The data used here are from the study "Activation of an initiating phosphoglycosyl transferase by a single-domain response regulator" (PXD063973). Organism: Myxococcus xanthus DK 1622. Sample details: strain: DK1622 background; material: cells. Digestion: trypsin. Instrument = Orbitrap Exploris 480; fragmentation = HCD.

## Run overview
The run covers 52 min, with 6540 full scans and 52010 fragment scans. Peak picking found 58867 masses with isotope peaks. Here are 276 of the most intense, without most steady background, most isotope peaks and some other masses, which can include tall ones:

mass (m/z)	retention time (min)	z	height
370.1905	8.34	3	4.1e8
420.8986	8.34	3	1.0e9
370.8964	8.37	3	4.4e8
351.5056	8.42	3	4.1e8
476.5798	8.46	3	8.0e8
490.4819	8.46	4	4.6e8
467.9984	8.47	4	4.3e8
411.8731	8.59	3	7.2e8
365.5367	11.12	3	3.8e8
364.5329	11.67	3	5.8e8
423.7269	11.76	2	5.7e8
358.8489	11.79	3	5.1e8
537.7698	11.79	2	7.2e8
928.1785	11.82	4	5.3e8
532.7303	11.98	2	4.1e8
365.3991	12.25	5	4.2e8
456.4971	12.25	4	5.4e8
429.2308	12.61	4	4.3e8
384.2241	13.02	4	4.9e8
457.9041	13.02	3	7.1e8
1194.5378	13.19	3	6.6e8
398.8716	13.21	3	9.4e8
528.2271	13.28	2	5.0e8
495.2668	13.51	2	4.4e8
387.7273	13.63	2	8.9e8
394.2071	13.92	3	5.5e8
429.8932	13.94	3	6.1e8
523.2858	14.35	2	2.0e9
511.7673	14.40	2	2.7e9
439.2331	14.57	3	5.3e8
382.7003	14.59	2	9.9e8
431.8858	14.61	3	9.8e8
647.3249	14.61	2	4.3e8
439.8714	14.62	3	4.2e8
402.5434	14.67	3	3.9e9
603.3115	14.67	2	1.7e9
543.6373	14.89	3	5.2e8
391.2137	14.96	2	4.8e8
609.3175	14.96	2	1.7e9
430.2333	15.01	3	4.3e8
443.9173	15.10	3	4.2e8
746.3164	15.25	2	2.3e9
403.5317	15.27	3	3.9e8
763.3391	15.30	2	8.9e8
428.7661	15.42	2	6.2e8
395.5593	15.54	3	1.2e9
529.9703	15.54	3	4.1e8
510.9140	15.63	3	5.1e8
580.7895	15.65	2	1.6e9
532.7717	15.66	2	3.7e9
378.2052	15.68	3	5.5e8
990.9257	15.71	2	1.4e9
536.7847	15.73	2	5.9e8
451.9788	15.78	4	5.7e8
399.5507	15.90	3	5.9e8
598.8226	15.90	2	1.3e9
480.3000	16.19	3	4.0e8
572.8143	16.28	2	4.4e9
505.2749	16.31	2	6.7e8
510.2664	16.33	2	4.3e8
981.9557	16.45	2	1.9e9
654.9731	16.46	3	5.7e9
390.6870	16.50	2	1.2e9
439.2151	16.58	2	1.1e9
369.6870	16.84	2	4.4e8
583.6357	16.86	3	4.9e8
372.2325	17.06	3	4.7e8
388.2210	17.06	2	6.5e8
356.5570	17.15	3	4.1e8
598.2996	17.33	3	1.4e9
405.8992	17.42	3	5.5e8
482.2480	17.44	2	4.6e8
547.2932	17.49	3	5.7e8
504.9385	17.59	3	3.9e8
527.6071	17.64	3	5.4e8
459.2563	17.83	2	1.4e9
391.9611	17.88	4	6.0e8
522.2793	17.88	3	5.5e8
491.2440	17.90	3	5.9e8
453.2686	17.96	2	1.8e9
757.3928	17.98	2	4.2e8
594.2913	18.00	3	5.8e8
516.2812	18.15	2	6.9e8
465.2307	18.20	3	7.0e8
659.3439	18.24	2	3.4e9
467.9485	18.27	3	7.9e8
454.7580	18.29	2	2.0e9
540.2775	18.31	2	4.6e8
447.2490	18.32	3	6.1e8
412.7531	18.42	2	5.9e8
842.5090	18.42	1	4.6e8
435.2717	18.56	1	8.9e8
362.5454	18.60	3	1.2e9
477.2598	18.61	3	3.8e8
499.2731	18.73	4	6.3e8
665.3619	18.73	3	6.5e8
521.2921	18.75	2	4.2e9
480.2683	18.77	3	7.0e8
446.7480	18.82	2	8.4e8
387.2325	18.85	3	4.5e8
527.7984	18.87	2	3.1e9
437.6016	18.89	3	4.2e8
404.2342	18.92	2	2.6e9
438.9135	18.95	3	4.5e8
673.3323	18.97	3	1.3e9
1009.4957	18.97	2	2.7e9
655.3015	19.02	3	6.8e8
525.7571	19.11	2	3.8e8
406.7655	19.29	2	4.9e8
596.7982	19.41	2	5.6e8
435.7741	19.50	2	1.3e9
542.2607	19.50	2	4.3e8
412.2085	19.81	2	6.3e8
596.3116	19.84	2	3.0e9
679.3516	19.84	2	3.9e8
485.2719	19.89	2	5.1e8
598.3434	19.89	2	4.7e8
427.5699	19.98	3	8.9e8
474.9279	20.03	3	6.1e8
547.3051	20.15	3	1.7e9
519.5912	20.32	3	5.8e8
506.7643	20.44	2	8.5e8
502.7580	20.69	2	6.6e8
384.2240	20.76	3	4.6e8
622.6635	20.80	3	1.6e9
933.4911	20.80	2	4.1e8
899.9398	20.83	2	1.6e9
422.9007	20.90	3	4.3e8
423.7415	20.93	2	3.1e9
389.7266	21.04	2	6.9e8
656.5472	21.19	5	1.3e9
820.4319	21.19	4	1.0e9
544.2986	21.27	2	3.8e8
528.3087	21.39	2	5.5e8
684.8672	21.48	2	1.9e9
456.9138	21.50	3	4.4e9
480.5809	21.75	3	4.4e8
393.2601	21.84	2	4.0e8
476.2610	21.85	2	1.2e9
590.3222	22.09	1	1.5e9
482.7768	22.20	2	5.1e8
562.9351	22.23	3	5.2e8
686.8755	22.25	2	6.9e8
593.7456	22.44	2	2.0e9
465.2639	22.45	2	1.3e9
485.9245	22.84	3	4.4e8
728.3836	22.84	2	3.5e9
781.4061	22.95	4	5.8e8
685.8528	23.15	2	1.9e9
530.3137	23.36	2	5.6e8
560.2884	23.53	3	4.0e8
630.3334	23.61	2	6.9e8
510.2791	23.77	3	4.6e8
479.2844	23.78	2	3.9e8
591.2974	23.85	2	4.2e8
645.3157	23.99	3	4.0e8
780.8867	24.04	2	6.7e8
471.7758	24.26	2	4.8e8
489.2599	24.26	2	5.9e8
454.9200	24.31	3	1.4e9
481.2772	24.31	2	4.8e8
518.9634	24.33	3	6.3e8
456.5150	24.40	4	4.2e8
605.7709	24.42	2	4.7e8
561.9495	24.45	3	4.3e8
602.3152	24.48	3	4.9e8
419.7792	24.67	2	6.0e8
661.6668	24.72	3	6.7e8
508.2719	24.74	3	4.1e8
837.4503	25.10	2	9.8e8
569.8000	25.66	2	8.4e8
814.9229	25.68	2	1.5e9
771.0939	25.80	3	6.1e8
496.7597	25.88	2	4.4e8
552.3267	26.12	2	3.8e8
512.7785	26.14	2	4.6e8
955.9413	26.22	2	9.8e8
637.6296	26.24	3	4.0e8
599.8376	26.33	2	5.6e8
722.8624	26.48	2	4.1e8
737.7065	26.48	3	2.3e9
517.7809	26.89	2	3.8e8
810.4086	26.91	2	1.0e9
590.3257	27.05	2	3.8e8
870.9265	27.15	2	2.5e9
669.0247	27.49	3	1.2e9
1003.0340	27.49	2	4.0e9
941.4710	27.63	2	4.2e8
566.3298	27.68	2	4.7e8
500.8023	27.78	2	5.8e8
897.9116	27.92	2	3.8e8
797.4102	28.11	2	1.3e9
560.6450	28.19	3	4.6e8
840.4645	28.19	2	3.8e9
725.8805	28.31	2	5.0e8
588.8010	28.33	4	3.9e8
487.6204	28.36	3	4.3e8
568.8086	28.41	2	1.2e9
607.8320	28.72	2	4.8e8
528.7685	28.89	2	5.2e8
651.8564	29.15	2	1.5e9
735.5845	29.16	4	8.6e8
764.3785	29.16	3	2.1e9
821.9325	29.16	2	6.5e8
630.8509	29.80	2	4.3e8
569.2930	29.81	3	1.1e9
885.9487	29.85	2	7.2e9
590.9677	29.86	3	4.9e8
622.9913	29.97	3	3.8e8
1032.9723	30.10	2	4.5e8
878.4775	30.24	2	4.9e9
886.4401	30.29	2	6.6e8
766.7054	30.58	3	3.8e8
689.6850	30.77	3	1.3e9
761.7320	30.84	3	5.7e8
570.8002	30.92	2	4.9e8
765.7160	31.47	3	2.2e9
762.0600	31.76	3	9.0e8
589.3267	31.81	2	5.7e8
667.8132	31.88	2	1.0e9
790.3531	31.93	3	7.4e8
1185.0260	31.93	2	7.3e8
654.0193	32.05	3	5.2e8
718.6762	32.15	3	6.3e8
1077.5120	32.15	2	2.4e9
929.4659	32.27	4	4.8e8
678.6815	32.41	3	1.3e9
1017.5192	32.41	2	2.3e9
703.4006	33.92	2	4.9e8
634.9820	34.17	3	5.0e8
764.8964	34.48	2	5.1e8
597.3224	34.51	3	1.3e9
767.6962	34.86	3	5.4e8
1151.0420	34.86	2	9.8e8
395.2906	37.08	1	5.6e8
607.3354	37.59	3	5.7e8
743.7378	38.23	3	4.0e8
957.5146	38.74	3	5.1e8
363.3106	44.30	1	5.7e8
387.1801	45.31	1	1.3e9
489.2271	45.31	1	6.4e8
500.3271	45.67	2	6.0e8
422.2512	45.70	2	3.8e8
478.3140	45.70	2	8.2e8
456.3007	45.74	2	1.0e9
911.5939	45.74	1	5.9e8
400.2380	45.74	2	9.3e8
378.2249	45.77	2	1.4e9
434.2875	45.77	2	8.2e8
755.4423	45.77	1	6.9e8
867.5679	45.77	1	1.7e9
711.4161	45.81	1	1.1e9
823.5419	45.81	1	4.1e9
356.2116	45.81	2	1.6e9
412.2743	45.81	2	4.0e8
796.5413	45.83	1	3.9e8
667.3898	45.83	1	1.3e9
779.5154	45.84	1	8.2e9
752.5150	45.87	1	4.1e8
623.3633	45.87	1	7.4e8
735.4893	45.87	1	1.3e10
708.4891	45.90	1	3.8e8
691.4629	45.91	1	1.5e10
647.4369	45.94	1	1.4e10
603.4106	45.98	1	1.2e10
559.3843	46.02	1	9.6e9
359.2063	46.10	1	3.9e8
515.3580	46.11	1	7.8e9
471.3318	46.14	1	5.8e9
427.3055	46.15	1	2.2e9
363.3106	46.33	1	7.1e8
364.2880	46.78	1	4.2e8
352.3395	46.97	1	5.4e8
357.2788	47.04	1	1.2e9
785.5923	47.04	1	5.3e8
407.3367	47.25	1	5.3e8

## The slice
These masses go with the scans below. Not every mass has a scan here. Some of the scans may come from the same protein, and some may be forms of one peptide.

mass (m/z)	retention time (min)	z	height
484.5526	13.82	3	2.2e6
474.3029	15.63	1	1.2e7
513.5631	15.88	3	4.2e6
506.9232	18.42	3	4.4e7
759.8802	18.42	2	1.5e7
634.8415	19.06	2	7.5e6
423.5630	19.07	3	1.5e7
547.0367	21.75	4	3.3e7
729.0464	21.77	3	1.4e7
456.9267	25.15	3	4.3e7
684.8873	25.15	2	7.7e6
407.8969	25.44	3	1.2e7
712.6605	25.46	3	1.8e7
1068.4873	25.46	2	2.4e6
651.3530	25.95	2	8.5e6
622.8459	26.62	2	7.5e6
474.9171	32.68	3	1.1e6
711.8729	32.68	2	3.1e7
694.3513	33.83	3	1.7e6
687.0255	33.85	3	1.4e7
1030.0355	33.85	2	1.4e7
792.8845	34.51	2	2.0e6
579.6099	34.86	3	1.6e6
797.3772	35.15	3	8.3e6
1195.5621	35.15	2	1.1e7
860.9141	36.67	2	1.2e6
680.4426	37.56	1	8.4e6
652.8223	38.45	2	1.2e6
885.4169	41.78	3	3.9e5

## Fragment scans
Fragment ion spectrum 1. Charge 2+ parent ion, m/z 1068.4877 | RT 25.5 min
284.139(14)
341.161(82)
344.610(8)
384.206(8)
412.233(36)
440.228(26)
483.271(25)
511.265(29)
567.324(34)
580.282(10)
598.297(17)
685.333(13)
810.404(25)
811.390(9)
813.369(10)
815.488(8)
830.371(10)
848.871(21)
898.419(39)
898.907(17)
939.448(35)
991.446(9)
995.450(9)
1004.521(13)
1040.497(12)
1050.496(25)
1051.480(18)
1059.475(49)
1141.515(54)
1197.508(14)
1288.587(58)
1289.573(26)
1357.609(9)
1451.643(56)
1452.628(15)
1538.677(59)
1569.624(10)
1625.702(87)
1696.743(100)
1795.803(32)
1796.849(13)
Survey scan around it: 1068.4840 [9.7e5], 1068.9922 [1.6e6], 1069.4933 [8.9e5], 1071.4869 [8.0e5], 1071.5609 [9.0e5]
Best hit: GPWVASSYFSDEGADRYTK
P(correct): 99%
Source protein: Medium-chain fatty acid--CoA ligase (alkK, Q1CYM5)
Interpreted peaks: 1696.743 (y15), 1625.702 (y14), 341.161 (b3), 1538.677 (y13), 1288.587 (y11), 1451.643 (y12), 1141.515 (y10), 1059.475 (p-H2O^2), 898.419 (y16^2), 412.233 (a4), 939.448 (y8), 567.324 (y4), 1795.803 (y16), 511.265 (b5), 440.228 (b4), 483.271 (a5), 810.404 (y7), 848.871 (y15^2), 598.297 (b6), 1197.508 (b11), 284.139 (int PW), 685.333 (b7), 830.371 (b8-H2O), 1569.624 (b15), 813.369 (y14^2), 580.282 (b6-H2O), 991.446 (y17^2), 995.450 (b9)

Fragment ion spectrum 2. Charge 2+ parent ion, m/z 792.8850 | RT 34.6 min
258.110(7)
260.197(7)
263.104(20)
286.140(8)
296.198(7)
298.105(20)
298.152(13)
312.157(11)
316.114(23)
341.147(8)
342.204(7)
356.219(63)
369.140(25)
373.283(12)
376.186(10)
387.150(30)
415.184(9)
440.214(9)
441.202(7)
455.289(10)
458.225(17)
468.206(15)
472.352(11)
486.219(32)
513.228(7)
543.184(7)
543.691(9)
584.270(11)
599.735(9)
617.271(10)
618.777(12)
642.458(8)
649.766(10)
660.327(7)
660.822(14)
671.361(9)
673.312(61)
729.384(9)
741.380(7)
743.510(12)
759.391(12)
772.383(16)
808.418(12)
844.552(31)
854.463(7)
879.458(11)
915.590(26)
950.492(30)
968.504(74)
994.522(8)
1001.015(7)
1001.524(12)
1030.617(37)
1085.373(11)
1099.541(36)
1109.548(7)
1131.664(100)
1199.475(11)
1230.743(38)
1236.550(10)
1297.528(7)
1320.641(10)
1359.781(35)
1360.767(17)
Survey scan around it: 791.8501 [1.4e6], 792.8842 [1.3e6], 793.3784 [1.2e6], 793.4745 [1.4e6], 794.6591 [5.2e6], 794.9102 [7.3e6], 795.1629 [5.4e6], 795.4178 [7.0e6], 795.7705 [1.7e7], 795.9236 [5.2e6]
Best hit: EADAVMPVVPMFHAA
P(correct): 99%
Source protein: Medium-chain fatty acid--CoA ligase (alkK, Q1CYM5)
Interpreted peaks: 968.504 (y9), 673.312 (y6), 1099.541 (y10), 486.219 (b5), 387.150 (b4), 369.140 (b4-H2O), 316.114 (b3), 298.105 (b3-H2O), 458.225 (a5), 772.383 (y7), 468.206 (b5-H2O), 298.152 (y3), 671.361 (int PVVPMF), 286.140 (int DAV), 258.110 (int ADA), 513.228 (int PMFH), 296.198 (int PVV)

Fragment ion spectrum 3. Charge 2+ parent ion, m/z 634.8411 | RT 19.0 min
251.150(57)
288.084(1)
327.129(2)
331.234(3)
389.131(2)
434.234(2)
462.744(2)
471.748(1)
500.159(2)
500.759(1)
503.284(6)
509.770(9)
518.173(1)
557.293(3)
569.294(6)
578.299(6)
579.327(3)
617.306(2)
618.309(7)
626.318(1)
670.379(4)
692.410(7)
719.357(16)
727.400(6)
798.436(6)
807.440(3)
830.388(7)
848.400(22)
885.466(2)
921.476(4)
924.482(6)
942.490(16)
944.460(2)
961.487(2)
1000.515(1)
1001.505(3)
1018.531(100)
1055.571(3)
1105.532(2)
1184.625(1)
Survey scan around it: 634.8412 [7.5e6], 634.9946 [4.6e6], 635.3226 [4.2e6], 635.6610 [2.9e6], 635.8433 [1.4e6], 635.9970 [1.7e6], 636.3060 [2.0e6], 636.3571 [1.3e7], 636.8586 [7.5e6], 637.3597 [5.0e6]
Best hit: LHPNDLGYIAR
P(correct): 99%
Source protein: Medium-chain fatty acid--CoA ligase (alkK, Q1CYM5)
Interpreted peaks: 1018.531 (y9), 251.150 (b2), 509.770 (y9^2), 692.410 (y6), 578.299 (y10^2), 569.294 (y10-H2O^2), 921.476 (y8), 579.327 (y5), 807.440 (y7), 1001.505 (y9-NH3), 327.129 (int PND), 1000.515 (y9-H2O), 500.759 (y9-H2O^2)
Likely interfering peptide: KVAEEIGASGIETDGDIAK (3+, m/z 634.99): 331.234 (y3), 503.284 (y5), 557.293 (b5), 618.309 (y6), 670.379 (b6), 719.357 (y7), 727.400 (b7), 798.436 (b8), 848.400 (y8), 885.466 (b9), 942.490 (b10), 961.487 (y9), 1055.571 (b11), 1105.532 (y11), 1184.625 (b12)

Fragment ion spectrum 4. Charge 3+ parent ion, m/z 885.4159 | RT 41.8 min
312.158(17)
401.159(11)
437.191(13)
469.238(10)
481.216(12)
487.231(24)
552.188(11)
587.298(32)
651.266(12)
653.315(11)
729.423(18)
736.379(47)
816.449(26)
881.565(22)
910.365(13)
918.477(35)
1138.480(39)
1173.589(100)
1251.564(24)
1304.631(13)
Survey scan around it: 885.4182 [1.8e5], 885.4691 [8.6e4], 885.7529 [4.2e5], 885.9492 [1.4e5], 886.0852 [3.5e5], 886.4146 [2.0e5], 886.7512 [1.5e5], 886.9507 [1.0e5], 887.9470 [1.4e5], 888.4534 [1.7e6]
Best hit: SGEYDVC(cam)VLDLVMPEMSGPELVSK
P(correct): 90%
Source protein: Response regulator (MXAN_0460, Q1DF43)
Interpreted peaks: 1173.589 (y11), 1138.480 (b10), 587.298 (y11^2), 816.449 (y8), 1251.564 (b11), 729.423 (y7), 910.365 (b8), 1304.631 (y12), 651.266 (b6)

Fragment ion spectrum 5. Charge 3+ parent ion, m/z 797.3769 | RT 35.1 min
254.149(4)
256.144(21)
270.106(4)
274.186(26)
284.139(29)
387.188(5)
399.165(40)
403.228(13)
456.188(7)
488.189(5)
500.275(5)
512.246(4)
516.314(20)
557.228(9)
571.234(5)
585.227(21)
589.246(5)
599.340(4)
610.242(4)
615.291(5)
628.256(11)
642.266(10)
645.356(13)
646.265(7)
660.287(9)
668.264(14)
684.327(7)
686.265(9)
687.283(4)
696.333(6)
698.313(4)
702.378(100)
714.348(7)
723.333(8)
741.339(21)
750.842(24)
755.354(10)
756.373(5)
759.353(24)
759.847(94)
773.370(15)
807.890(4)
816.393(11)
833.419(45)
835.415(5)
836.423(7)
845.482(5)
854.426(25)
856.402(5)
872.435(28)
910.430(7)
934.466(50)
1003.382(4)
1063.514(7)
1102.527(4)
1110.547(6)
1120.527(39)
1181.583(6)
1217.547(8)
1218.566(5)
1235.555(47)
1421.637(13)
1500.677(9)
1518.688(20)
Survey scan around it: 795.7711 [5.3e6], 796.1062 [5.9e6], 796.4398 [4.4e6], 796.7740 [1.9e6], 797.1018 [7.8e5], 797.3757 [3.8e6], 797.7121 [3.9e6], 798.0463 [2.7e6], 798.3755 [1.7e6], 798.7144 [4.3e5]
Best hit: VASDDGTLLPWDGETMGELEVR
P(correct): 98%
Source protein: Medium-chain fatty acid--CoA ligase (alkK, Q1CYM5)
Interpreted peaks: 702.378 (y6), 759.847 (y13^2), 934.466 (y8), 1235.555 (y11), 833.419 (y7), 399.165 (int PWD), 1120.527 (y10), 284.139 (int PW), 872.435 (b9), 274.186 (y2), 854.426 (b9-H2O), 759.353 (b8), 750.842 (y13-H2O^2), 741.339 (b8-H2O), 585.227 (int PWDGE), 256.144 (int PW-CO), 516.314 (y4), 1518.688 (y13), 403.228 (y3), 645.356 (y5), 1421.637 (y12), 816.393 (y14^2), 628.256 (b7-H2O), 1500.677 (y13-H2O), 1217.547 (y11-H2O), 1063.514 (y9), 456.188 (int PWDG), 646.265 (b7), 387.188 (int DGTL), 1102.527 (y10-H2O), 512.246 (int LPWD)

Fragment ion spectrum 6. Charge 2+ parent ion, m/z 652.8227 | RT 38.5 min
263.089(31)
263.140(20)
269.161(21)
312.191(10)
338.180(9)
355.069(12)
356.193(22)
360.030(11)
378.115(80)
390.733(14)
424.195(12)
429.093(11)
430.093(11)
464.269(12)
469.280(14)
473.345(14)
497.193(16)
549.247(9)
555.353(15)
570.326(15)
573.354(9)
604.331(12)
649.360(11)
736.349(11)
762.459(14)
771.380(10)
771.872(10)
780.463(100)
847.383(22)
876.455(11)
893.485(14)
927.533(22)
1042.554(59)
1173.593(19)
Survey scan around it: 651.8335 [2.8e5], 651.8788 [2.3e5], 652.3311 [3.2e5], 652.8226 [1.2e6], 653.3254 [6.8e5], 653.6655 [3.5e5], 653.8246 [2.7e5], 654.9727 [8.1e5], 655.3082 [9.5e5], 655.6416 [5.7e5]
Best hit: MMDFPLTLSHL
P(correct): 99%
Source protein: Medium-chain fatty acid--CoA ligase (alkK, Q1CYM5)
Interpreted peaks: 780.463 (y7), 378.115 (b3), 1042.554 (y9), 263.089 (b2), 927.533 (y8), 356.193 (y3), 269.161 (y2), 1173.593 (y10), 570.326 (y5), 762.459 (y7-H2O), 469.280 (y4), 390.733 (y7^2), 464.269 (y8^2), 312.191 (int PLT), 338.180 (y3-H2O)

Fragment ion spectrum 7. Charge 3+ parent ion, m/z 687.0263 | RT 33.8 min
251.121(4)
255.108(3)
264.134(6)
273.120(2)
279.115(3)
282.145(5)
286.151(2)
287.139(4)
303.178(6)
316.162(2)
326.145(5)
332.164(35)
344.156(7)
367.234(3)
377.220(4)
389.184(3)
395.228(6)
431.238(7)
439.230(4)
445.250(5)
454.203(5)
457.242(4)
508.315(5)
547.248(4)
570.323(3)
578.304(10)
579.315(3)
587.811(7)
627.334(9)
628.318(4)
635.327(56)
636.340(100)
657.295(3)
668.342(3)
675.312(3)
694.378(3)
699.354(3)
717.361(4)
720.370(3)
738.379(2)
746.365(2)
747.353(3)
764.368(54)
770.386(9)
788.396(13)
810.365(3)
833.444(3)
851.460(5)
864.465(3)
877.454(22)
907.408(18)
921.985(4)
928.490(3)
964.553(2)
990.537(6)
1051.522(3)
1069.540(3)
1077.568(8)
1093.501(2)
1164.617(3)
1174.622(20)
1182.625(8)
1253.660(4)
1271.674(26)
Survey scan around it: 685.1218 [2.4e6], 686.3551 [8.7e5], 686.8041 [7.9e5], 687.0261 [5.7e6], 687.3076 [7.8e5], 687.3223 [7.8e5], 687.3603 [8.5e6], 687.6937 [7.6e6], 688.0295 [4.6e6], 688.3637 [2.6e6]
Best hit: SMLIGGSAAPPSLIEGFQQR
P(correct): 99%
Source protein: Medium-chain fatty acid--CoA ligase (alkK, Q1CYM5)
Interpreted peaks: 636.340 (y11^2), 635.327 (y5), 764.368 (y6), 332.164 (b3), 1271.674 (y11), 877.454 (y7), 1174.622 (y10), 788.396 (b9), 578.304 (y4), 770.386 (b9-H2O), 627.334 (y11-H2O^2), 1182.625 (b13), 1077.568 (y9), 431.238 (y3), 587.811 (y10^2), 990.537 (y8), 264.134 (int PPS-H2O), 395.228 (int PPSL), 303.178 (y2), 445.250 (b4), 508.315 (int PPSLI), 282.145 (int PPS), 439.230 (y7^2), 717.361 (b8), 628.318 (b7-H2O), 1253.660 (y11-H2O), 1051.522 (b12-H2O), 1069.540 (b12), 1164.617 (b13-H2O), 699.354 (b8-H2O), 864.465 (y17^2), 273.120 (int GGSA), 286.151 (y2-NH3), 746.365 (y6-H2O)

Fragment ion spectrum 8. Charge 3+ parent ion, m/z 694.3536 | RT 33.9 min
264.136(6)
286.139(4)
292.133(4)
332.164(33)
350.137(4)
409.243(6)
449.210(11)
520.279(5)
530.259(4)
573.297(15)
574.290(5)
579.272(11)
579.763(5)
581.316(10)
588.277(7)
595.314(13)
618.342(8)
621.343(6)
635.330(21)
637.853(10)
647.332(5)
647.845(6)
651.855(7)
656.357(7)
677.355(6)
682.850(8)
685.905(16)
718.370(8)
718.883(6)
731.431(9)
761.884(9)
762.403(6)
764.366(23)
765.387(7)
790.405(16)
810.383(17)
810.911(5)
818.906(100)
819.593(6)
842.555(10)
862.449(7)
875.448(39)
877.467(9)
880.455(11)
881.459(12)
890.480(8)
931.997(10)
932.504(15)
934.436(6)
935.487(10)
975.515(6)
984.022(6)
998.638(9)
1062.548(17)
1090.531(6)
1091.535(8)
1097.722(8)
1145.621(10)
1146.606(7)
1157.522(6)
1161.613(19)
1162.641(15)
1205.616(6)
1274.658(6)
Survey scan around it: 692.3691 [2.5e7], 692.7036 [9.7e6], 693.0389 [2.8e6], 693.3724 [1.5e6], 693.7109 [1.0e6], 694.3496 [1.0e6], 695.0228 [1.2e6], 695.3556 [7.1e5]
Best hit: not identified

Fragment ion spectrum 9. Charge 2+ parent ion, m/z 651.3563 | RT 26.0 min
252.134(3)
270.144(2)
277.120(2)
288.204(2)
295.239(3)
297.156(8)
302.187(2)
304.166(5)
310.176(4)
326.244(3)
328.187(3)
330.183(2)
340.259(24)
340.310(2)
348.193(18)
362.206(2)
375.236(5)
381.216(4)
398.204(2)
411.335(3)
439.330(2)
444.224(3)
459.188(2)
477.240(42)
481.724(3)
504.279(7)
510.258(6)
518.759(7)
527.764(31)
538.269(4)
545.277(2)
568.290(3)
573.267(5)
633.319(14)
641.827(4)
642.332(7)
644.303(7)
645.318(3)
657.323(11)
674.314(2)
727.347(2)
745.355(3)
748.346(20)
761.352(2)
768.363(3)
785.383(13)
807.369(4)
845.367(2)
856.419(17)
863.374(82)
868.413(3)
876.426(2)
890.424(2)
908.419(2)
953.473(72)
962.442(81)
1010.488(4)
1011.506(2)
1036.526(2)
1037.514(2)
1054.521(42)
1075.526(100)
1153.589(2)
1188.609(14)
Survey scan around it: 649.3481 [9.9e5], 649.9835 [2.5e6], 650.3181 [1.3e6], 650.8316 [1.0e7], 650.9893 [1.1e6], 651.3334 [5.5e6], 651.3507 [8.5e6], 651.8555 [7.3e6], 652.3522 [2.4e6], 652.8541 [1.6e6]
Best hit: ILLVDDEESLR
P(correct): 90%
Source protein: Response regulator (MXAN_0460, Q1DF43)
Interpreted peaks: 1075.526 (y9), 863.374 (y7), 962.442 (y8), 340.259 (b3), 748.346 (y6), 633.319 (y5), 1188.609 (y10), 504.279 (y4), 375.236 (y3), 538.269 (y9^2), 328.187 (int LVD), 326.244 (int LLV), 411.335 (a4), 481.724 (y8^2), 845.367 (y7-H2O), 288.204 (y2), 439.330 (b4)

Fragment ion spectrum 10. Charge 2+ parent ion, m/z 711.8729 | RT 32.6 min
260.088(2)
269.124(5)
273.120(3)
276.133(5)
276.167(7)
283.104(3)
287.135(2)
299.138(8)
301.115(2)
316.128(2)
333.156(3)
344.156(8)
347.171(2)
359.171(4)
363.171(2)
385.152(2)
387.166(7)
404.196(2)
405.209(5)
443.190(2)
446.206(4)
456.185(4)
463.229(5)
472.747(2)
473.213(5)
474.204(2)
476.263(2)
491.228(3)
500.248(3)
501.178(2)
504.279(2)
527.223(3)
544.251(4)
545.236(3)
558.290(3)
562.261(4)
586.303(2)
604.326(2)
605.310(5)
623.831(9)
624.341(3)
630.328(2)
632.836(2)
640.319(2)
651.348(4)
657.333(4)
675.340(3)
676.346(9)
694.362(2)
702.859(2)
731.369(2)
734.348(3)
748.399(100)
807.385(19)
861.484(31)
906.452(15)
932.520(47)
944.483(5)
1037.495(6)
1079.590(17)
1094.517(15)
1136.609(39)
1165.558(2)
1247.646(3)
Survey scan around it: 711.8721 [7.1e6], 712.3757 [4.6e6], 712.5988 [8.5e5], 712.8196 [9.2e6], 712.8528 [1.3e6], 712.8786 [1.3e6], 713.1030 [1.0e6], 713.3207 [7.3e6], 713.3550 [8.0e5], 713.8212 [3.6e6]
Best hit: ASQGFALPFVETR
P(correct): 99%
Source protein: Medium-chain fatty acid--CoA ligase (alkK, Q1CYM5)
Interpreted peaks: 748.399 (y6), 932.520 (y8), 1136.609 (y10), 861.484 (y7), 1079.590 (y9), 623.831 (y11-H2O^2), 344.156 (b4), 276.167 (y2), 276.133 (int GFA), 405.209 (y3), 473.213 (b5-H2O), 269.124 (b3-H2O), 463.229 (a5), 544.251 (b6-H2O), 562.261 (b6), 651.348 (y5), 657.333 (b7-H2O), 1247.646 (y11-NH3), 491.228 (b5), 333.156 (int QGF), 273.120 (int SQG), 675.340 (b7), 545.236 (b6-NH3), 731.369 (y6-NH3), 287.135 (b3), 404.196 (int QGFA), 632.836 (y11^2), 504.279 (y4)
Likely interfering peptide: GSDAGMVMAELMGR (2+, m/z 712.82): 260.088 (b3), 476.263 (y4), 605.310 (y5), 676.346 (y6), 807.385 (y7), 906.452 (y8), 1037.495 (y9), 1094.517 (y10), 1165.558 (y11)

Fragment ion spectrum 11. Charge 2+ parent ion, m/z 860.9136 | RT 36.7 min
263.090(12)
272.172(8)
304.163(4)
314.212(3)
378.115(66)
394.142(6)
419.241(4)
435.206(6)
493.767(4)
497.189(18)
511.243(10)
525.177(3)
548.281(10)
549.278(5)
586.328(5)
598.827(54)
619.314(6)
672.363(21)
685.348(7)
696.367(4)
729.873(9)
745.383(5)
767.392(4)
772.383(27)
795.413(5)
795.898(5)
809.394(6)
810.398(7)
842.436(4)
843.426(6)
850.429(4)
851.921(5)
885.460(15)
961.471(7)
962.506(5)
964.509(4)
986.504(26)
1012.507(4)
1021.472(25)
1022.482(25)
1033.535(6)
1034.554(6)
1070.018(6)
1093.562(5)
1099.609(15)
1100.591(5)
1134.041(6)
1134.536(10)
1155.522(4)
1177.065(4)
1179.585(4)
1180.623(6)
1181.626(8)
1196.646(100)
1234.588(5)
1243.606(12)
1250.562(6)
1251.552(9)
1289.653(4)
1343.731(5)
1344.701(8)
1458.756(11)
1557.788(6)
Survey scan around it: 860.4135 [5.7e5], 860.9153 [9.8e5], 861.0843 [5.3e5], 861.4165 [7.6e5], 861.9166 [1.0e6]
Relative to scan 6, the neutral mass is about 416.18 Da heavier. Shared peaks include that scan's b2 and b3. Shifted by that mass: that scan's y2 to 685.348 (y5 here), y3 to 772.383 (y6 here), y4 to 885.460 (y7 here), y5 to 986.504 (y8 here), y7 to 1196.646 (y10 here).
Best hit: MMDFPLTLSHLMER
P(correct): 99%
Source protein: Medium-chain fatty acid--CoA ligase (alkK, Q1CYM5)
Interpreted peaks: 1196.646 (y10), 378.115 (b3), 598.827 (y10^2), 772.383 (y6), 986.504 (y8), 672.363 (y11^2), 497.189 (a4), 885.460 (y7), 1099.609 (y9), 263.090 (b2), 1458.756 (y12), 548.281 (y4), 729.873 (y12^2), 685.348 (y5), 435.206 (y3), 394.142 (int MDF), 851.921 (p-H2O^2), 1343.731 (y11), 493.767 (y8^2), 1155.522 (b10-H2O), 304.163 (y2), 525.177 (b4)
Likely interfering peptide: LVMAPEHAIAFFGGDPDNFEFPR (3+, m/z 859.75): 272.172 (y2), 419.241 (y3), 809.394 (y6), 1021.472 (y8), 1180.623 (b11)

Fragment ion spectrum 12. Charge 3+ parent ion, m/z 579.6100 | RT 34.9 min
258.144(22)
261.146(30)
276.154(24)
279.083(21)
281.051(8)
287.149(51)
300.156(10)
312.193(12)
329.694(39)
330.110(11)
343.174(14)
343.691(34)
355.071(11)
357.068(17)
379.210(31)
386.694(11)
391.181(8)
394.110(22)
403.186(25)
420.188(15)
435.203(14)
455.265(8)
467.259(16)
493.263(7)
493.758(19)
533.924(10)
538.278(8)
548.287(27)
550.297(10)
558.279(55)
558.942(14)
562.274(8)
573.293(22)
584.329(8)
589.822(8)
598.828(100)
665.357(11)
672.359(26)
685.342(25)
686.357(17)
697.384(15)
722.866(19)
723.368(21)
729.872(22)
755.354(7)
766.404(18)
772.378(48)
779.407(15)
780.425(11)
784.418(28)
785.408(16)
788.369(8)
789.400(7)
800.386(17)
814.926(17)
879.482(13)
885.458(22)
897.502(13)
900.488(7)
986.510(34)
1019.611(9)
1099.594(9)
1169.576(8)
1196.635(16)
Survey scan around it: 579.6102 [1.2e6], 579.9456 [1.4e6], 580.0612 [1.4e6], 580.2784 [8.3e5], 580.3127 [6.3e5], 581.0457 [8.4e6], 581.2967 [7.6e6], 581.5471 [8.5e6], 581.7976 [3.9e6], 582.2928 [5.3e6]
Relative to scan 11, this peptide measures about 16.00 Da heavier. Shared peaks include scan 11's y7, y8, y8^2, y9, y10, y10^2, y11^2 and y12^2. Shifted by that mass: scan 11's b2 to 279.083, b3 to 394.110.
Best hit: MM(ox)DFPLTLSHLMER
P(correct): 55%
Competing matches: M(ox)MDFPLTLSHLMER, probability 45%
Localization is not certain.
Source protein: Medium-chain fatty acid--CoA ligase (alkK, Q1CYM5)
Interpreted peaks (best match): 598.828 (y10^2), 558.279 (p-CH4SO^3), 772.378 (y6), 986.510 (y8), 548.287 (y4), 672.359 (y11^2), 685.342 (y5), 394.110 (b3), 885.458 (y7), 729.872 (y12^2), 279.083 (b2), 493.758 (y8^2), 1196.635 (y10), 343.174 (y5^2), 435.203 (y3), 312.193 (int PLT), 386.694 (y6^2), 330.110 (b3-CH4SO), 550.297 (y9^2), 1099.594 (y9), 589.822 (y10-H2O^2), 788.369 (b7-CH4SO), 755.354 (y6-NH3)

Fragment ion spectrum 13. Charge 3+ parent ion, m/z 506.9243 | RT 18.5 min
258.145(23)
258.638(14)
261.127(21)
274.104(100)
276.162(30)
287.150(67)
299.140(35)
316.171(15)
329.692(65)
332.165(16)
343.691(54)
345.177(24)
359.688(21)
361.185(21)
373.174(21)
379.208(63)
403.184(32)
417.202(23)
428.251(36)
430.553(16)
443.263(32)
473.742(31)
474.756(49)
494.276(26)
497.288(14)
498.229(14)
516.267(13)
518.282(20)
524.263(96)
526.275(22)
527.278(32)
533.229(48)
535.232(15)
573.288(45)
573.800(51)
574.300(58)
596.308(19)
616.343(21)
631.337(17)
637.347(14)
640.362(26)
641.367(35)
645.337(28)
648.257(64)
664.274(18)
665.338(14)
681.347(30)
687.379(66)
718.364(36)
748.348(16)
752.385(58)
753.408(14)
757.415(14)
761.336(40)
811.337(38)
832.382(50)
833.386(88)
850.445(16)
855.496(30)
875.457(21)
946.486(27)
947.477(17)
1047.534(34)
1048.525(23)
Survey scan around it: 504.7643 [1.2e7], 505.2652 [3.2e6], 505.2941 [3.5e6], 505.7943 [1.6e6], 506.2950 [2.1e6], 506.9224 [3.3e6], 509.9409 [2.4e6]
Best hit: TGDVVTIDSHGYVR
P(correct): 99%
Source protein: Medium-chain fatty acid--CoA ligase (alkK, Q1CYM5)
Interpreted peaks: 274.104 (b3), 524.263 (y9^2), 833.386 (y7), 574.300 (y10^2 iso1), 573.800 (y10^2), 573.288 (b6), 718.364 (y6), 1047.534 (y9), 473.742 (y8^2), 946.486 (y8), 494.276 (y4), 345.177 (a4), 417.202 (y7^2), 373.174 (b4), 359.688 (y6^2), 631.337 (y5), 316.171 (y5^2)
Likely interfering peptide: HGAHLGIALDGDADR (3+, m/z 506.58): 361.185 (y3), 403.184 (b4), 516.267 (b5), 648.257 (y6), 757.415 (b8), 832.382 (y8)

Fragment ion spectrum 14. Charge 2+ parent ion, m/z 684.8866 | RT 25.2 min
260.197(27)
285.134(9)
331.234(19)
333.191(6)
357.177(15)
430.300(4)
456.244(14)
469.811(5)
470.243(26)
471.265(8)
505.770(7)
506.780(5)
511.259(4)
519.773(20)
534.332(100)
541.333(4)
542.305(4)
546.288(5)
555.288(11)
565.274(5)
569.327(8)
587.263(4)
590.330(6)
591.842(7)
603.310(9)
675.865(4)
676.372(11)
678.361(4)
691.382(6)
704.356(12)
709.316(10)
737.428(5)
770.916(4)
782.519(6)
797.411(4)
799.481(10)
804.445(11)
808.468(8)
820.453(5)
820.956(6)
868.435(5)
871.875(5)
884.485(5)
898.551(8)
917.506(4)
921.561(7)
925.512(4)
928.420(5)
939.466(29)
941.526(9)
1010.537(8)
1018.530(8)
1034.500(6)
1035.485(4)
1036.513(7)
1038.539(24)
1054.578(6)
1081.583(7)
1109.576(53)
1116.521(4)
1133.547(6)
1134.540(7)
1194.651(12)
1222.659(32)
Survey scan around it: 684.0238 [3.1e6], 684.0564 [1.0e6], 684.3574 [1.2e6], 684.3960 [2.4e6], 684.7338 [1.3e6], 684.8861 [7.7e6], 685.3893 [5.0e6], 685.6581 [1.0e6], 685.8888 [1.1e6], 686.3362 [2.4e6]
Best hit: WDERPLAAVALK
P(correct): 99%
Source protein: Medium-chain fatty acid--CoA ligase (alkK, Q1CYM5)
Interpreted peaks: 534.332 (y10^2), 1109.576 (b10), 1222.659 (b11), 939.466 (b8), 260.197 (y2), 470.243 (b8^2), 1038.539 (b9), 519.773 (b9^2), 331.234 (y3), 555.288 (b10^2), 676.372 (p-NH3^2), 1010.537 (a9), 1081.583 (a10), 591.842 (y11^2), 782.519 (y8), 469.811 (y9^2), 868.435 (b7), 546.288 (b10-H2O^2), 587.263 (b4), 430.300 (y4), 511.259 (b9-NH3^2)

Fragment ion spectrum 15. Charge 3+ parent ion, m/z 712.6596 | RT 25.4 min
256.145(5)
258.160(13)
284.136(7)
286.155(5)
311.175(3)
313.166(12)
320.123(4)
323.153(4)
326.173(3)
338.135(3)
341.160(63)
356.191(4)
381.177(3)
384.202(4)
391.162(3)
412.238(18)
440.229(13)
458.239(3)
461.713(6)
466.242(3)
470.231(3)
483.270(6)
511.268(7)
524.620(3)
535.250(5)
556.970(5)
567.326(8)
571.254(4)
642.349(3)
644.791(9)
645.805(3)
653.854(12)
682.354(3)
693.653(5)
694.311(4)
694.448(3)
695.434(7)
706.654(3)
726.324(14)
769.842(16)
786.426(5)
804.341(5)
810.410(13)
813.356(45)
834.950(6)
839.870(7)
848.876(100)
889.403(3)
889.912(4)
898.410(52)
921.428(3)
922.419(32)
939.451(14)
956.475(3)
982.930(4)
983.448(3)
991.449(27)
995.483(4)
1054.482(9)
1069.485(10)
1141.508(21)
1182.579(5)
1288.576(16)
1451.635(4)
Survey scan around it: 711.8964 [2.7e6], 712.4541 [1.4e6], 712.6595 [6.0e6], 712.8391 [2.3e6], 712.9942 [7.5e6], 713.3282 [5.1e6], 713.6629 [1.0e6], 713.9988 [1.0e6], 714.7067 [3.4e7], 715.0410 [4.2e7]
Same neutral mass as scan 1, in a different charge state and at about the same time. Recurring here: that scan's y8, y10, y11, y12, y14^2, y15^2, y16^2 and y17^2.
Best hit: GPWVASSYFSDEGADRYTK
P(correct): 99%
Source protein: Medium-chain fatty acid--CoA ligase (alkK, Q1CYM5)
Interpreted peaks: 848.876 (y15^2), 341.160 (b3), 898.410 (y16^2), 813.356 (y14^2), 922.419 (y8-NH3), 991.449 (y17^2), 1141.508 (y10), 769.842 (y13^2), 1288.576 (y11), 726.324 (y12^2), 939.451 (y8), 440.229 (b4), 258.160 (int WV-CO), 810.410 (y7), 313.166 (a3), 1054.482 (y9), 644.791 (y11^2), 567.326 (y4), 839.870 (y15-H2O^2), 511.268 (b5), 461.713 (y8-NH3^2), 483.270 (a5), 286.155 (int WV), 693.653 (y18^3), 571.254 (y10^2), 320.123 (int SSY-H2O), 889.912 (y16-H2O^2 iso1), 982.930 (y17-NH3^2), 323.153 (b3-H2O), 1451.635 (y12), 682.354 (y5), 889.403 (y16-H2O^2), 706.654 (p-H2O^3), 470.231 (y8^2), 338.135 (int SSY)

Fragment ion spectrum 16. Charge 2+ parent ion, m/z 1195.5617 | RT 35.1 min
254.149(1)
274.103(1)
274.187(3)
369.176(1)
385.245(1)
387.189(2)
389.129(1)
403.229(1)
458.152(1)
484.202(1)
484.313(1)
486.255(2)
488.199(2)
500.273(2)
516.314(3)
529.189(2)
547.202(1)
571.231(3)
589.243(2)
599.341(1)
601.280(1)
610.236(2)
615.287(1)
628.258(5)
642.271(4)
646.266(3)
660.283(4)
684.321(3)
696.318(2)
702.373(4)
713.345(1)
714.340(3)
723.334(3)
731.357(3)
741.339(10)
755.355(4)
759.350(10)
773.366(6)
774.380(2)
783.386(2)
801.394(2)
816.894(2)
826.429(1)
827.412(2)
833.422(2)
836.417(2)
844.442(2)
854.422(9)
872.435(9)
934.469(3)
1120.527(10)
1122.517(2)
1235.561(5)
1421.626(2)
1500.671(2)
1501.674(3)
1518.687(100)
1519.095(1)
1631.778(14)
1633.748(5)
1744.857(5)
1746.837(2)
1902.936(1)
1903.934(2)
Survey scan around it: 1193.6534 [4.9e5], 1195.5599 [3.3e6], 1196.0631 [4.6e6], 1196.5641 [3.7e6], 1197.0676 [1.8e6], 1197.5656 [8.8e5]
Same neutral mass as scan 5, at another charge and at about the same time. The peaks in common include scan 5's y4, y6, y7, y8, y10, y11, y12 and y13.
Best hit: VASDDGTLLPWDGETMGELEVR
P(correct): 99%
Source protein: Medium-chain fatty acid--CoA ligase (alkK, Q1CYM5)
Interpreted peaks: 1518.687 (y13), 1631.778 (y14), 741.339 (b8-H2O), 759.350 (b8), 1120.527 (y10), 854.422 (b9-H2O), 872.435 (b9), 628.258 (b7-H2O), 1235.561 (y11), 1744.857 (y15), 702.373 (y6), 934.469 (y8), 646.266 (b7), 516.314 (y4), 274.187 (y2), 731.357 (a8), 1501.674 (y13-NH3), 1421.626 (y12), 1500.671 (y13-H2O), 488.199 (b5), 387.189 (int DGTL), 844.442 (a9), 1903.934 (y17 iso1), 833.422 (y7), 403.229 (y3), 274.103 (int ASD), 385.245 (int GTLL), 389.129 (int ASDD), 1902.936 (y17)

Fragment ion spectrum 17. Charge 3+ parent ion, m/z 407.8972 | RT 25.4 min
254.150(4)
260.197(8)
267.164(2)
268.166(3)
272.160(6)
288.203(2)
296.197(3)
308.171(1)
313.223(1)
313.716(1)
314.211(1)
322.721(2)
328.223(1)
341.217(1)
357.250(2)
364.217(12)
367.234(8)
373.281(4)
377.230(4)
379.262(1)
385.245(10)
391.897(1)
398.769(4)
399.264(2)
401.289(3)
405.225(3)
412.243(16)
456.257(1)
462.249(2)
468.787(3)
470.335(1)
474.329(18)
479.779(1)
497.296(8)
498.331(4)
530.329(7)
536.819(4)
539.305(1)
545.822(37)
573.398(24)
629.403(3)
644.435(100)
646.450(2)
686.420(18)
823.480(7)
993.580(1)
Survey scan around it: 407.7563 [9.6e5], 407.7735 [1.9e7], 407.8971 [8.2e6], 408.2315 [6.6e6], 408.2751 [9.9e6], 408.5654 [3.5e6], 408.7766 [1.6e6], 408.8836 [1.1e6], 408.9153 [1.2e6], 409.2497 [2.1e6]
Best hit: MPGLHGVELLR
P(correct): 99%
Source protein: Response regulator (MXAN_0460, Q1DF43)
Interpreted peaks: 545.822 (y10^2), 686.420 (y6), 412.243 (y7^2), 364.217 (y10^3), 497.296 (y9^2), 823.480 (y7), 530.329 (y4), 536.819 (y10-H2O^2), 405.225 (int PGLH), 401.289 (y3), 468.787 (y8^2), 629.403 (y5), 268.166 (int PGL), 462.249 (int PGLHG), 288.203 (y2), 308.171 (int GLH), 993.580 (y9)

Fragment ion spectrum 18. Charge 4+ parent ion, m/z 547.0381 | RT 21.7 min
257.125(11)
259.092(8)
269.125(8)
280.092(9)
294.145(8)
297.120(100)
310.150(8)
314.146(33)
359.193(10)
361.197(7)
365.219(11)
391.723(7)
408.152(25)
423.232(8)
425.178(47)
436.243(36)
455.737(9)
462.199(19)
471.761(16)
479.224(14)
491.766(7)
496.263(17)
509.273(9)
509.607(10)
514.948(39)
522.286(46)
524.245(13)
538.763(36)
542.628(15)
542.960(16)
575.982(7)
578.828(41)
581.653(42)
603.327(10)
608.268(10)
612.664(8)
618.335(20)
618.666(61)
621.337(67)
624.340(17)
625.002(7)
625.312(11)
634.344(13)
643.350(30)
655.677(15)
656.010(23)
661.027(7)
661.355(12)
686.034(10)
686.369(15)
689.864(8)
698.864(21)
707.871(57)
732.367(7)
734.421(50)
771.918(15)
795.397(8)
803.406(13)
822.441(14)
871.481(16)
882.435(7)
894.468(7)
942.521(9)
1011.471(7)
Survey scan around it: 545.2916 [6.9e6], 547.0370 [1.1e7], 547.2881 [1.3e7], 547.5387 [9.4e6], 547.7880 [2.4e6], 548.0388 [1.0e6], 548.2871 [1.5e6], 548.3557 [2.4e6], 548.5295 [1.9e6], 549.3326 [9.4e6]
Best hit: EGQQVTKEELTAHLAGQFAK
P(correct): 99%
Source protein: Medium-chain fatty acid--CoA ligase (alkK, Q1CYM5)
Interpreted peaks: 297.120 (b3-H2O), 621.337 (y6), 707.871 (y13^2), 734.421 (y7), 425.178 (b4-H2O), 522.286 (y10^2), 581.653 (y16^3), 578.828 (y11^2), 514.948 (y14^3), 436.243 (y8^2), 314.146 (int GQQ), 643.350 (y12^2), 698.864 (y13-H2O^2), 624.340 (y17^3), 471.761 (y9^2), 871.481 (y8), 771.918 (y14^2), 686.369 (y19^3 iso1), 822.441 (y15^2), 634.344 (y12-H2O^2), 524.245 (b5-H2O), 257.125 (int QQ), 365.219 (y3), 359.193 (int TKE), 686.034 (y19^3), 942.521 (y9), 259.092 (int EE), 310.150 (int TAH), 882.435 (b8-H2O), 1011.471 (b9-H2O)

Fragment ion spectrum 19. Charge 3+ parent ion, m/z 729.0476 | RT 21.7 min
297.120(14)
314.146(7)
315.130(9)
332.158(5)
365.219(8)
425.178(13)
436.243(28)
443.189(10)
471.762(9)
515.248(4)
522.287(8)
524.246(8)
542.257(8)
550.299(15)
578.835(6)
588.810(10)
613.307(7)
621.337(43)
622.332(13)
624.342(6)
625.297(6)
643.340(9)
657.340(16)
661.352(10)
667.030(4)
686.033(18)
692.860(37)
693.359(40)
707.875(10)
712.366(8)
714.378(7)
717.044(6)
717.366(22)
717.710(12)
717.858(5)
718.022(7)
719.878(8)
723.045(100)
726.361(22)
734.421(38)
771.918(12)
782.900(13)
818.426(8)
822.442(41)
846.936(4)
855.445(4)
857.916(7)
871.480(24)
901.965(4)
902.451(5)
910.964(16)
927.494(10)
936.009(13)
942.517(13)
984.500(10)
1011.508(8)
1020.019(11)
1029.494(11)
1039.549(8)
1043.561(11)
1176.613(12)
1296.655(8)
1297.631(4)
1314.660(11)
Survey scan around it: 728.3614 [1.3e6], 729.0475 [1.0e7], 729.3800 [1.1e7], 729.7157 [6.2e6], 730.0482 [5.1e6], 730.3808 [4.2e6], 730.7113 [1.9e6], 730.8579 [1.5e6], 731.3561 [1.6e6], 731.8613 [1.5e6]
The same neutral mass as scan 18, at another charge and at about the same time. The peaks in common include that scan's y9^2, y10^2, y11^2, y13^2, y14^2, y15^2, y17^3 and y19^3.
Best hit: EGQQVTKEELTAHLAGQFAK
P(correct): 99%
Source protein: Medium-chain fatty acid--CoA ligase (alkK, Q1CYM5)
Interpreted peaks: 723.045 (p-H2O^3), 621.337 (y6), 822.442 (y15^2), 734.421 (y7), 436.243 (y8^2), 871.480 (y8), 726.361 (b13^2), 686.033 (y19^3), 910.964 (b17^2), 550.299 (y5), 297.120 (b3-H2O), 425.178 (b4-H2O), 782.900 (b14^2), 936.009 (y17^2), 942.517 (y9), 771.918 (y14^2), 1043.561 (y10), 1314.660 (b12), 1020.019 (b19^2), 1029.494 (b9), 984.500 (b18^2), 707.875 (y13^2), 443.189 (b4), 927.494 (y17-NH3^2), 315.130 (b3), 471.762 (y9^2), 542.257 (b5), 522.287 (y10^2), 1011.508 (b19-NH3^2), 365.219 (y3), 818.426 (b15^2), 524.246 (b5-H2O), 1296.655 (b12-H2O), 613.307 (b11-H2O^2), 314.146 (int GQQ), 578.835 (y11^2), 625.297 (b6-H2O), 624.342 (y17^3), 902.451 (b17-NH3^2), 846.936 (b16^2), 515.248 (b9^2), 667.030 (y18^3), 1297.631 (b12-NH3), 901.965 (b17-H2O^2)

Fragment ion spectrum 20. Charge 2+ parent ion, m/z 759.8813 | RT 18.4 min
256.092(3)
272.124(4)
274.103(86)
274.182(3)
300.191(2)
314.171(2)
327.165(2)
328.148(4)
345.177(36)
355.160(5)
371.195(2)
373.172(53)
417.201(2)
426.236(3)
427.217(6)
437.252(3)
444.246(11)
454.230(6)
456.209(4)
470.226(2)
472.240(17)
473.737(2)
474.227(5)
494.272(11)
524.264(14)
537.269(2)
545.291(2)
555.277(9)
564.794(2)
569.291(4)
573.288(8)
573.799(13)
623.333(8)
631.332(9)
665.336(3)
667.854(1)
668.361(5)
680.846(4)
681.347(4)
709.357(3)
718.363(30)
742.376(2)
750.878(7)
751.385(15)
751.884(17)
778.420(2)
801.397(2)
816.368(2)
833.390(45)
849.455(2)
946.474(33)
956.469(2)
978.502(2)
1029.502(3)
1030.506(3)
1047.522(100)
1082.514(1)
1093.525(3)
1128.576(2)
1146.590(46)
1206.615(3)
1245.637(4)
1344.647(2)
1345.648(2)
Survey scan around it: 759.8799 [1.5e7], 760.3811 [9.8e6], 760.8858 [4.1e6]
The same neutral mass as scan 13, at another charge and at about the same time. Shared peaks include scan 13's y6, y7, y7^2, y8, y8^2, y9, y9^2 and y10^2.
Best hit: TGDVVTIDSHGYVR
P(correct): 99%
Source protein: Medium-chain fatty acid--CoA ligase (alkK, Q1CYM5)
Interpreted peaks: 1047.522 (y9), 274.103 (b3), 373.172 (b4), 1146.590 (y10), 833.390 (y7), 345.177 (a4), 946.474 (y8), 718.363 (y6), 472.240 (b5), 524.264 (y9^2), 573.799 (y10^2), 444.246 (a5), 494.272 (y4), 555.277 (b6-H2O), 631.332 (y5), 623.333 (y11^2), 573.288 (b6), 750.878 (p-H2O^2), 454.230 (b5-H2O), 355.160 (b4-H2O), 668.361 (b7-H2O), 681.347 (y12^2 iso1), 680.846 (y12^2), 272.124 (int GDV), 1030.506 (y9-H2O iso1), 437.252 (y3), 709.357 (y13^2), 1029.502 (y9-H2O), 256.092 (b3-H2O), 473.737 (y8^2), 371.195 (int GDVV), 1345.648 (b13 iso1), 1128.576 (y10-H2O), 1344.647 (b13), 417.201 (y7^2), 564.794 (y10-H2O^2), 300.191 (int VVT), 816.368 (y7-NH3), 545.291 (a6), 801.397 (b8), 314.171 (int DVV), 1082.514 (b11)

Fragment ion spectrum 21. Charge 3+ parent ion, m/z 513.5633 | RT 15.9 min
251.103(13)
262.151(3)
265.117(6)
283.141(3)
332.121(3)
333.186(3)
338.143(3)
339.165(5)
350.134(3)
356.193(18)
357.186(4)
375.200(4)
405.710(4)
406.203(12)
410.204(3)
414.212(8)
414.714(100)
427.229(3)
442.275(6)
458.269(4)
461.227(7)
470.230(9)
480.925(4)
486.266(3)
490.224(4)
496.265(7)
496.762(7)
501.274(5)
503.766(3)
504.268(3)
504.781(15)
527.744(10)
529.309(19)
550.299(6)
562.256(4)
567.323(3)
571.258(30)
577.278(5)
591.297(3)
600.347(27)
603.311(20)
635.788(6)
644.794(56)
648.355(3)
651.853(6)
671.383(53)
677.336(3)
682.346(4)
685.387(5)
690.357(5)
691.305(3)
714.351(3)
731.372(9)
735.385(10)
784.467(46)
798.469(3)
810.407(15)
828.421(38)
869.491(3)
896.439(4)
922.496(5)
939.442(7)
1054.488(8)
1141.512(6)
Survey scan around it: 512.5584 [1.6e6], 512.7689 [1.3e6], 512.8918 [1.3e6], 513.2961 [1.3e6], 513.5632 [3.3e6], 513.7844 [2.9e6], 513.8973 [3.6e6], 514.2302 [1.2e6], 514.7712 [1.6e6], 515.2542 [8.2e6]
Against scan 15, the neutral mass is about 597.29 Da lighter. Shared peaks include that scan's y5, y7, y8, y8^2, y9, y10, y10^2 and y11^2.
Best hit: SYFSDEGADRYTK
P(correct): 99%
Source protein: Medium-chain fatty acid--CoA ligase (alkK, Q1CYM5)
Interpreted peaks: 644.794 (y11^2), 571.258 (y10^2), 810.407 (y7), 251.103 (b2), 735.385 (y6-H2O), 527.744 (y9^2), 470.230 (y8^2), 1054.488 (y9), 461.227 (y8-H2O^2), 939.442 (y8), 635.788 (y11-H2O^2), 1141.512 (y10), 550.299 (y4-NH3), 682.346 (y5), 562.256 (y10-H2O^2), 405.710 (y7^2), 567.323 (y4), 350.134 (int FSD)

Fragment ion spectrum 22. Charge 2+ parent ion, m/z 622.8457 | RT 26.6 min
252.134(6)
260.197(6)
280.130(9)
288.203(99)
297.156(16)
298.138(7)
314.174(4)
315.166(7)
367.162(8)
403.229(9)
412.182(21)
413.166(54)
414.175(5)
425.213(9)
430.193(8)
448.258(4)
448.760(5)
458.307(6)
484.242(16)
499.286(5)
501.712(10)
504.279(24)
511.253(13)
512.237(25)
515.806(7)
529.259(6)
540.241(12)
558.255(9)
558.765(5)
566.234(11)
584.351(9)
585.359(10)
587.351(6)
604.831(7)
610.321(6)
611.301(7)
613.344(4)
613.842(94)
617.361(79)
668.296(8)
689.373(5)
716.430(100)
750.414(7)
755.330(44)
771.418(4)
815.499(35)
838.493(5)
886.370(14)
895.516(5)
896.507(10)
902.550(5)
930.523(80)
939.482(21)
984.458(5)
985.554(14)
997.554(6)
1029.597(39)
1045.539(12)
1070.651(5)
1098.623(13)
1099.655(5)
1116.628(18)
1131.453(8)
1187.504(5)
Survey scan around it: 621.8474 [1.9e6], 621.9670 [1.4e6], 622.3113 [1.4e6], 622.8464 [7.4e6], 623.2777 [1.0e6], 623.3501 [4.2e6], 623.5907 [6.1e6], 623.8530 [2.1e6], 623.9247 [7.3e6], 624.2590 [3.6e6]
Best hit: QSVDVVLTDIR
P(correct): 99%
Source protein: Response regulator (MXAN_0460, Q1DF43)
Interpreted peaks: 716.430 (y6), 288.203 (y2), 613.842 (p-H2O^2), 930.523 (y8), 617.361 (y5), 413.166 (b4-NH3), 1029.597 (y9), 815.499 (y7), 512.237 (b5-NH3), 504.279 (y4), 412.182 (b4-H2O), 939.482 (b9-H2O), 1116.628 (y10), 297.156 (b3-H2O), 1098.623 (y10-H2O), 511.253 (b5-H2O), 403.229 (y3), 430.193 (b4), 315.166 (b3), 298.138 (b3-NH3), 611.301 (b6-NH3), 610.321 (b6-H2O), 529.259 (b5)
Likely interfering peptide: GC(cam)TTYVDWMSQDSYR (3+, m/z 623.59): 425.213 (y3), 540.241 (y4), 668.296 (y5), 755.330 (y6), 886.370 (y7)

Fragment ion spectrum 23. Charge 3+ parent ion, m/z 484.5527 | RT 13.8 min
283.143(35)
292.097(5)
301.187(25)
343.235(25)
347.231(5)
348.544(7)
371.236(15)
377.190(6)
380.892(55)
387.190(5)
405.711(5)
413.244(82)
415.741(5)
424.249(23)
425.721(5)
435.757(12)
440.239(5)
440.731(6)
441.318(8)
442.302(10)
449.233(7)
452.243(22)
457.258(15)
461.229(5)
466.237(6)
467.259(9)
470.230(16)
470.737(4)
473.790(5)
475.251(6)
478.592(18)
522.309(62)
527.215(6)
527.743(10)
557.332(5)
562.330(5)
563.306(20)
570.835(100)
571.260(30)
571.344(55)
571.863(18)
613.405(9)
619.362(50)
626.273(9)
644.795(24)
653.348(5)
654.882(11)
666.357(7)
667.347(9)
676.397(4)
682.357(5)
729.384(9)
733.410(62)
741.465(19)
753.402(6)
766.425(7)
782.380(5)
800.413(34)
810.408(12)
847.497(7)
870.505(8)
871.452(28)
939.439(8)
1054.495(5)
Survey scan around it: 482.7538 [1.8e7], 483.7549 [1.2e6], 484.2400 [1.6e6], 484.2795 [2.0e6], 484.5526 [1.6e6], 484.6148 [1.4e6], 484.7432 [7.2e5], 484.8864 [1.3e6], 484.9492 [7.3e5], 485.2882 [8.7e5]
Relative to scan 21, the neutral mass is about 87.03 Da lighter. The peaks in common include that scan's y7, y7^2, y8, y8^2, y9, y9^2, y10^2 and y11^2.
Best hit: YFSDEGADRYTK
P(correct): 90%
Source protein: Medium-chain fatty acid--CoA ligase (alkK, Q1CYM5)
Interpreted peaks: 283.143 (a2), 571.260 (y10^2), 644.795 (y11^2), 470.230 (y8^2), 810.408 (y7), 527.743 (y9^2), 939.439 (y8), 753.402 (y6), 461.229 (y8-H2O^2), 405.711 (y7^2), 682.357 (y5), 1054.495 (y9)

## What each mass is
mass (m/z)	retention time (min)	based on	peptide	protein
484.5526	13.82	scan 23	YFSDEGADRYTK	alkK
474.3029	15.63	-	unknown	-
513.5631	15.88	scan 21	SYFSDEGADRYTK	alkK
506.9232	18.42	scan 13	TGDVVTIDSHGYVR	alkK
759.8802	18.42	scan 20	TGDVVTIDSHGYVR	alkK
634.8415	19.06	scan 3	LHPNDLGYIAR	alkK
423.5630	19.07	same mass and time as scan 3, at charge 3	LHPNDLGYIAR	alkK
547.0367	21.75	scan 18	EGQQVTKEELTAHLAGQFAK	alkK
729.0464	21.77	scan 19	EGQQVTKEELTAHLAGQFAK	alkK
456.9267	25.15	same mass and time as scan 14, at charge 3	WDERPLAAVALK	alkK
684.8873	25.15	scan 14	WDERPLAAVALK	alkK
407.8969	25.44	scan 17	MPGLHGVELLR	Response regulator (Q1DF43)
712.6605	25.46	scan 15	GPWVASSYFSDEGADRYTK	alkK
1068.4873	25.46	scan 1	GPWVASSYFSDEGADRYTK	alkK
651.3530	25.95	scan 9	ILLVDDEESLR	Response regulator (Q1DF43)
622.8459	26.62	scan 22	QSVDVVLTDIR	Response regulator (Q1DF43)
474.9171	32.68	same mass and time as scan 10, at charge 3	ASQGFALPFVETR	alkK
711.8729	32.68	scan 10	ASQGFALPFVETR	alkK
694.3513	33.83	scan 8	unknown	-
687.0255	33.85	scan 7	SMLIGGSAAPPSLIEGFQQR	alkK
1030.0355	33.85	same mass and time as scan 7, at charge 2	SMLIGGSAAPPSLIEGFQQR	alkK
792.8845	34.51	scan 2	EADAVMPVVPMFHAA	alkK
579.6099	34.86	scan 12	MM(ox)DFPLTLSHLMER (site uncertain)	alkK
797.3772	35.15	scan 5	VASDDGTLLPWDGETMGELEVR	alkK
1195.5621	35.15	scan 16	VASDDGTLLPWDGETMGELEVR	alkK
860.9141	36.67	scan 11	MMDFPLTLSHLMER	alkK
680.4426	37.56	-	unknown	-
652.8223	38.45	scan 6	MMDFPLTLSHL	alkK
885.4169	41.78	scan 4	SGEYDVC(cam)VLDLVMPEMSGPELVSK	Response regulator (Q1DF43)

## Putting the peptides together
- Scans 1, 2, 3, 5, 6, 7, 10, 11, 12, 13, 14, 15, 16, 18, 19, 20, 21 and 23: 13 peptides of Medium-chain fatty acid--CoA ligase (alkK, Q1CYM5). These scans cover residues 6-19, 99-109, 216-230, 297-316, 356-409, 415-428 and 472-503 of its 547 residues.
- Scans 4, 9, 17 and 22: 4 peptides of Response regulator (MXAN_0460, Q1DF43). These scans cover residues 12-22, 52-73 and 169-192 of its 255 residues.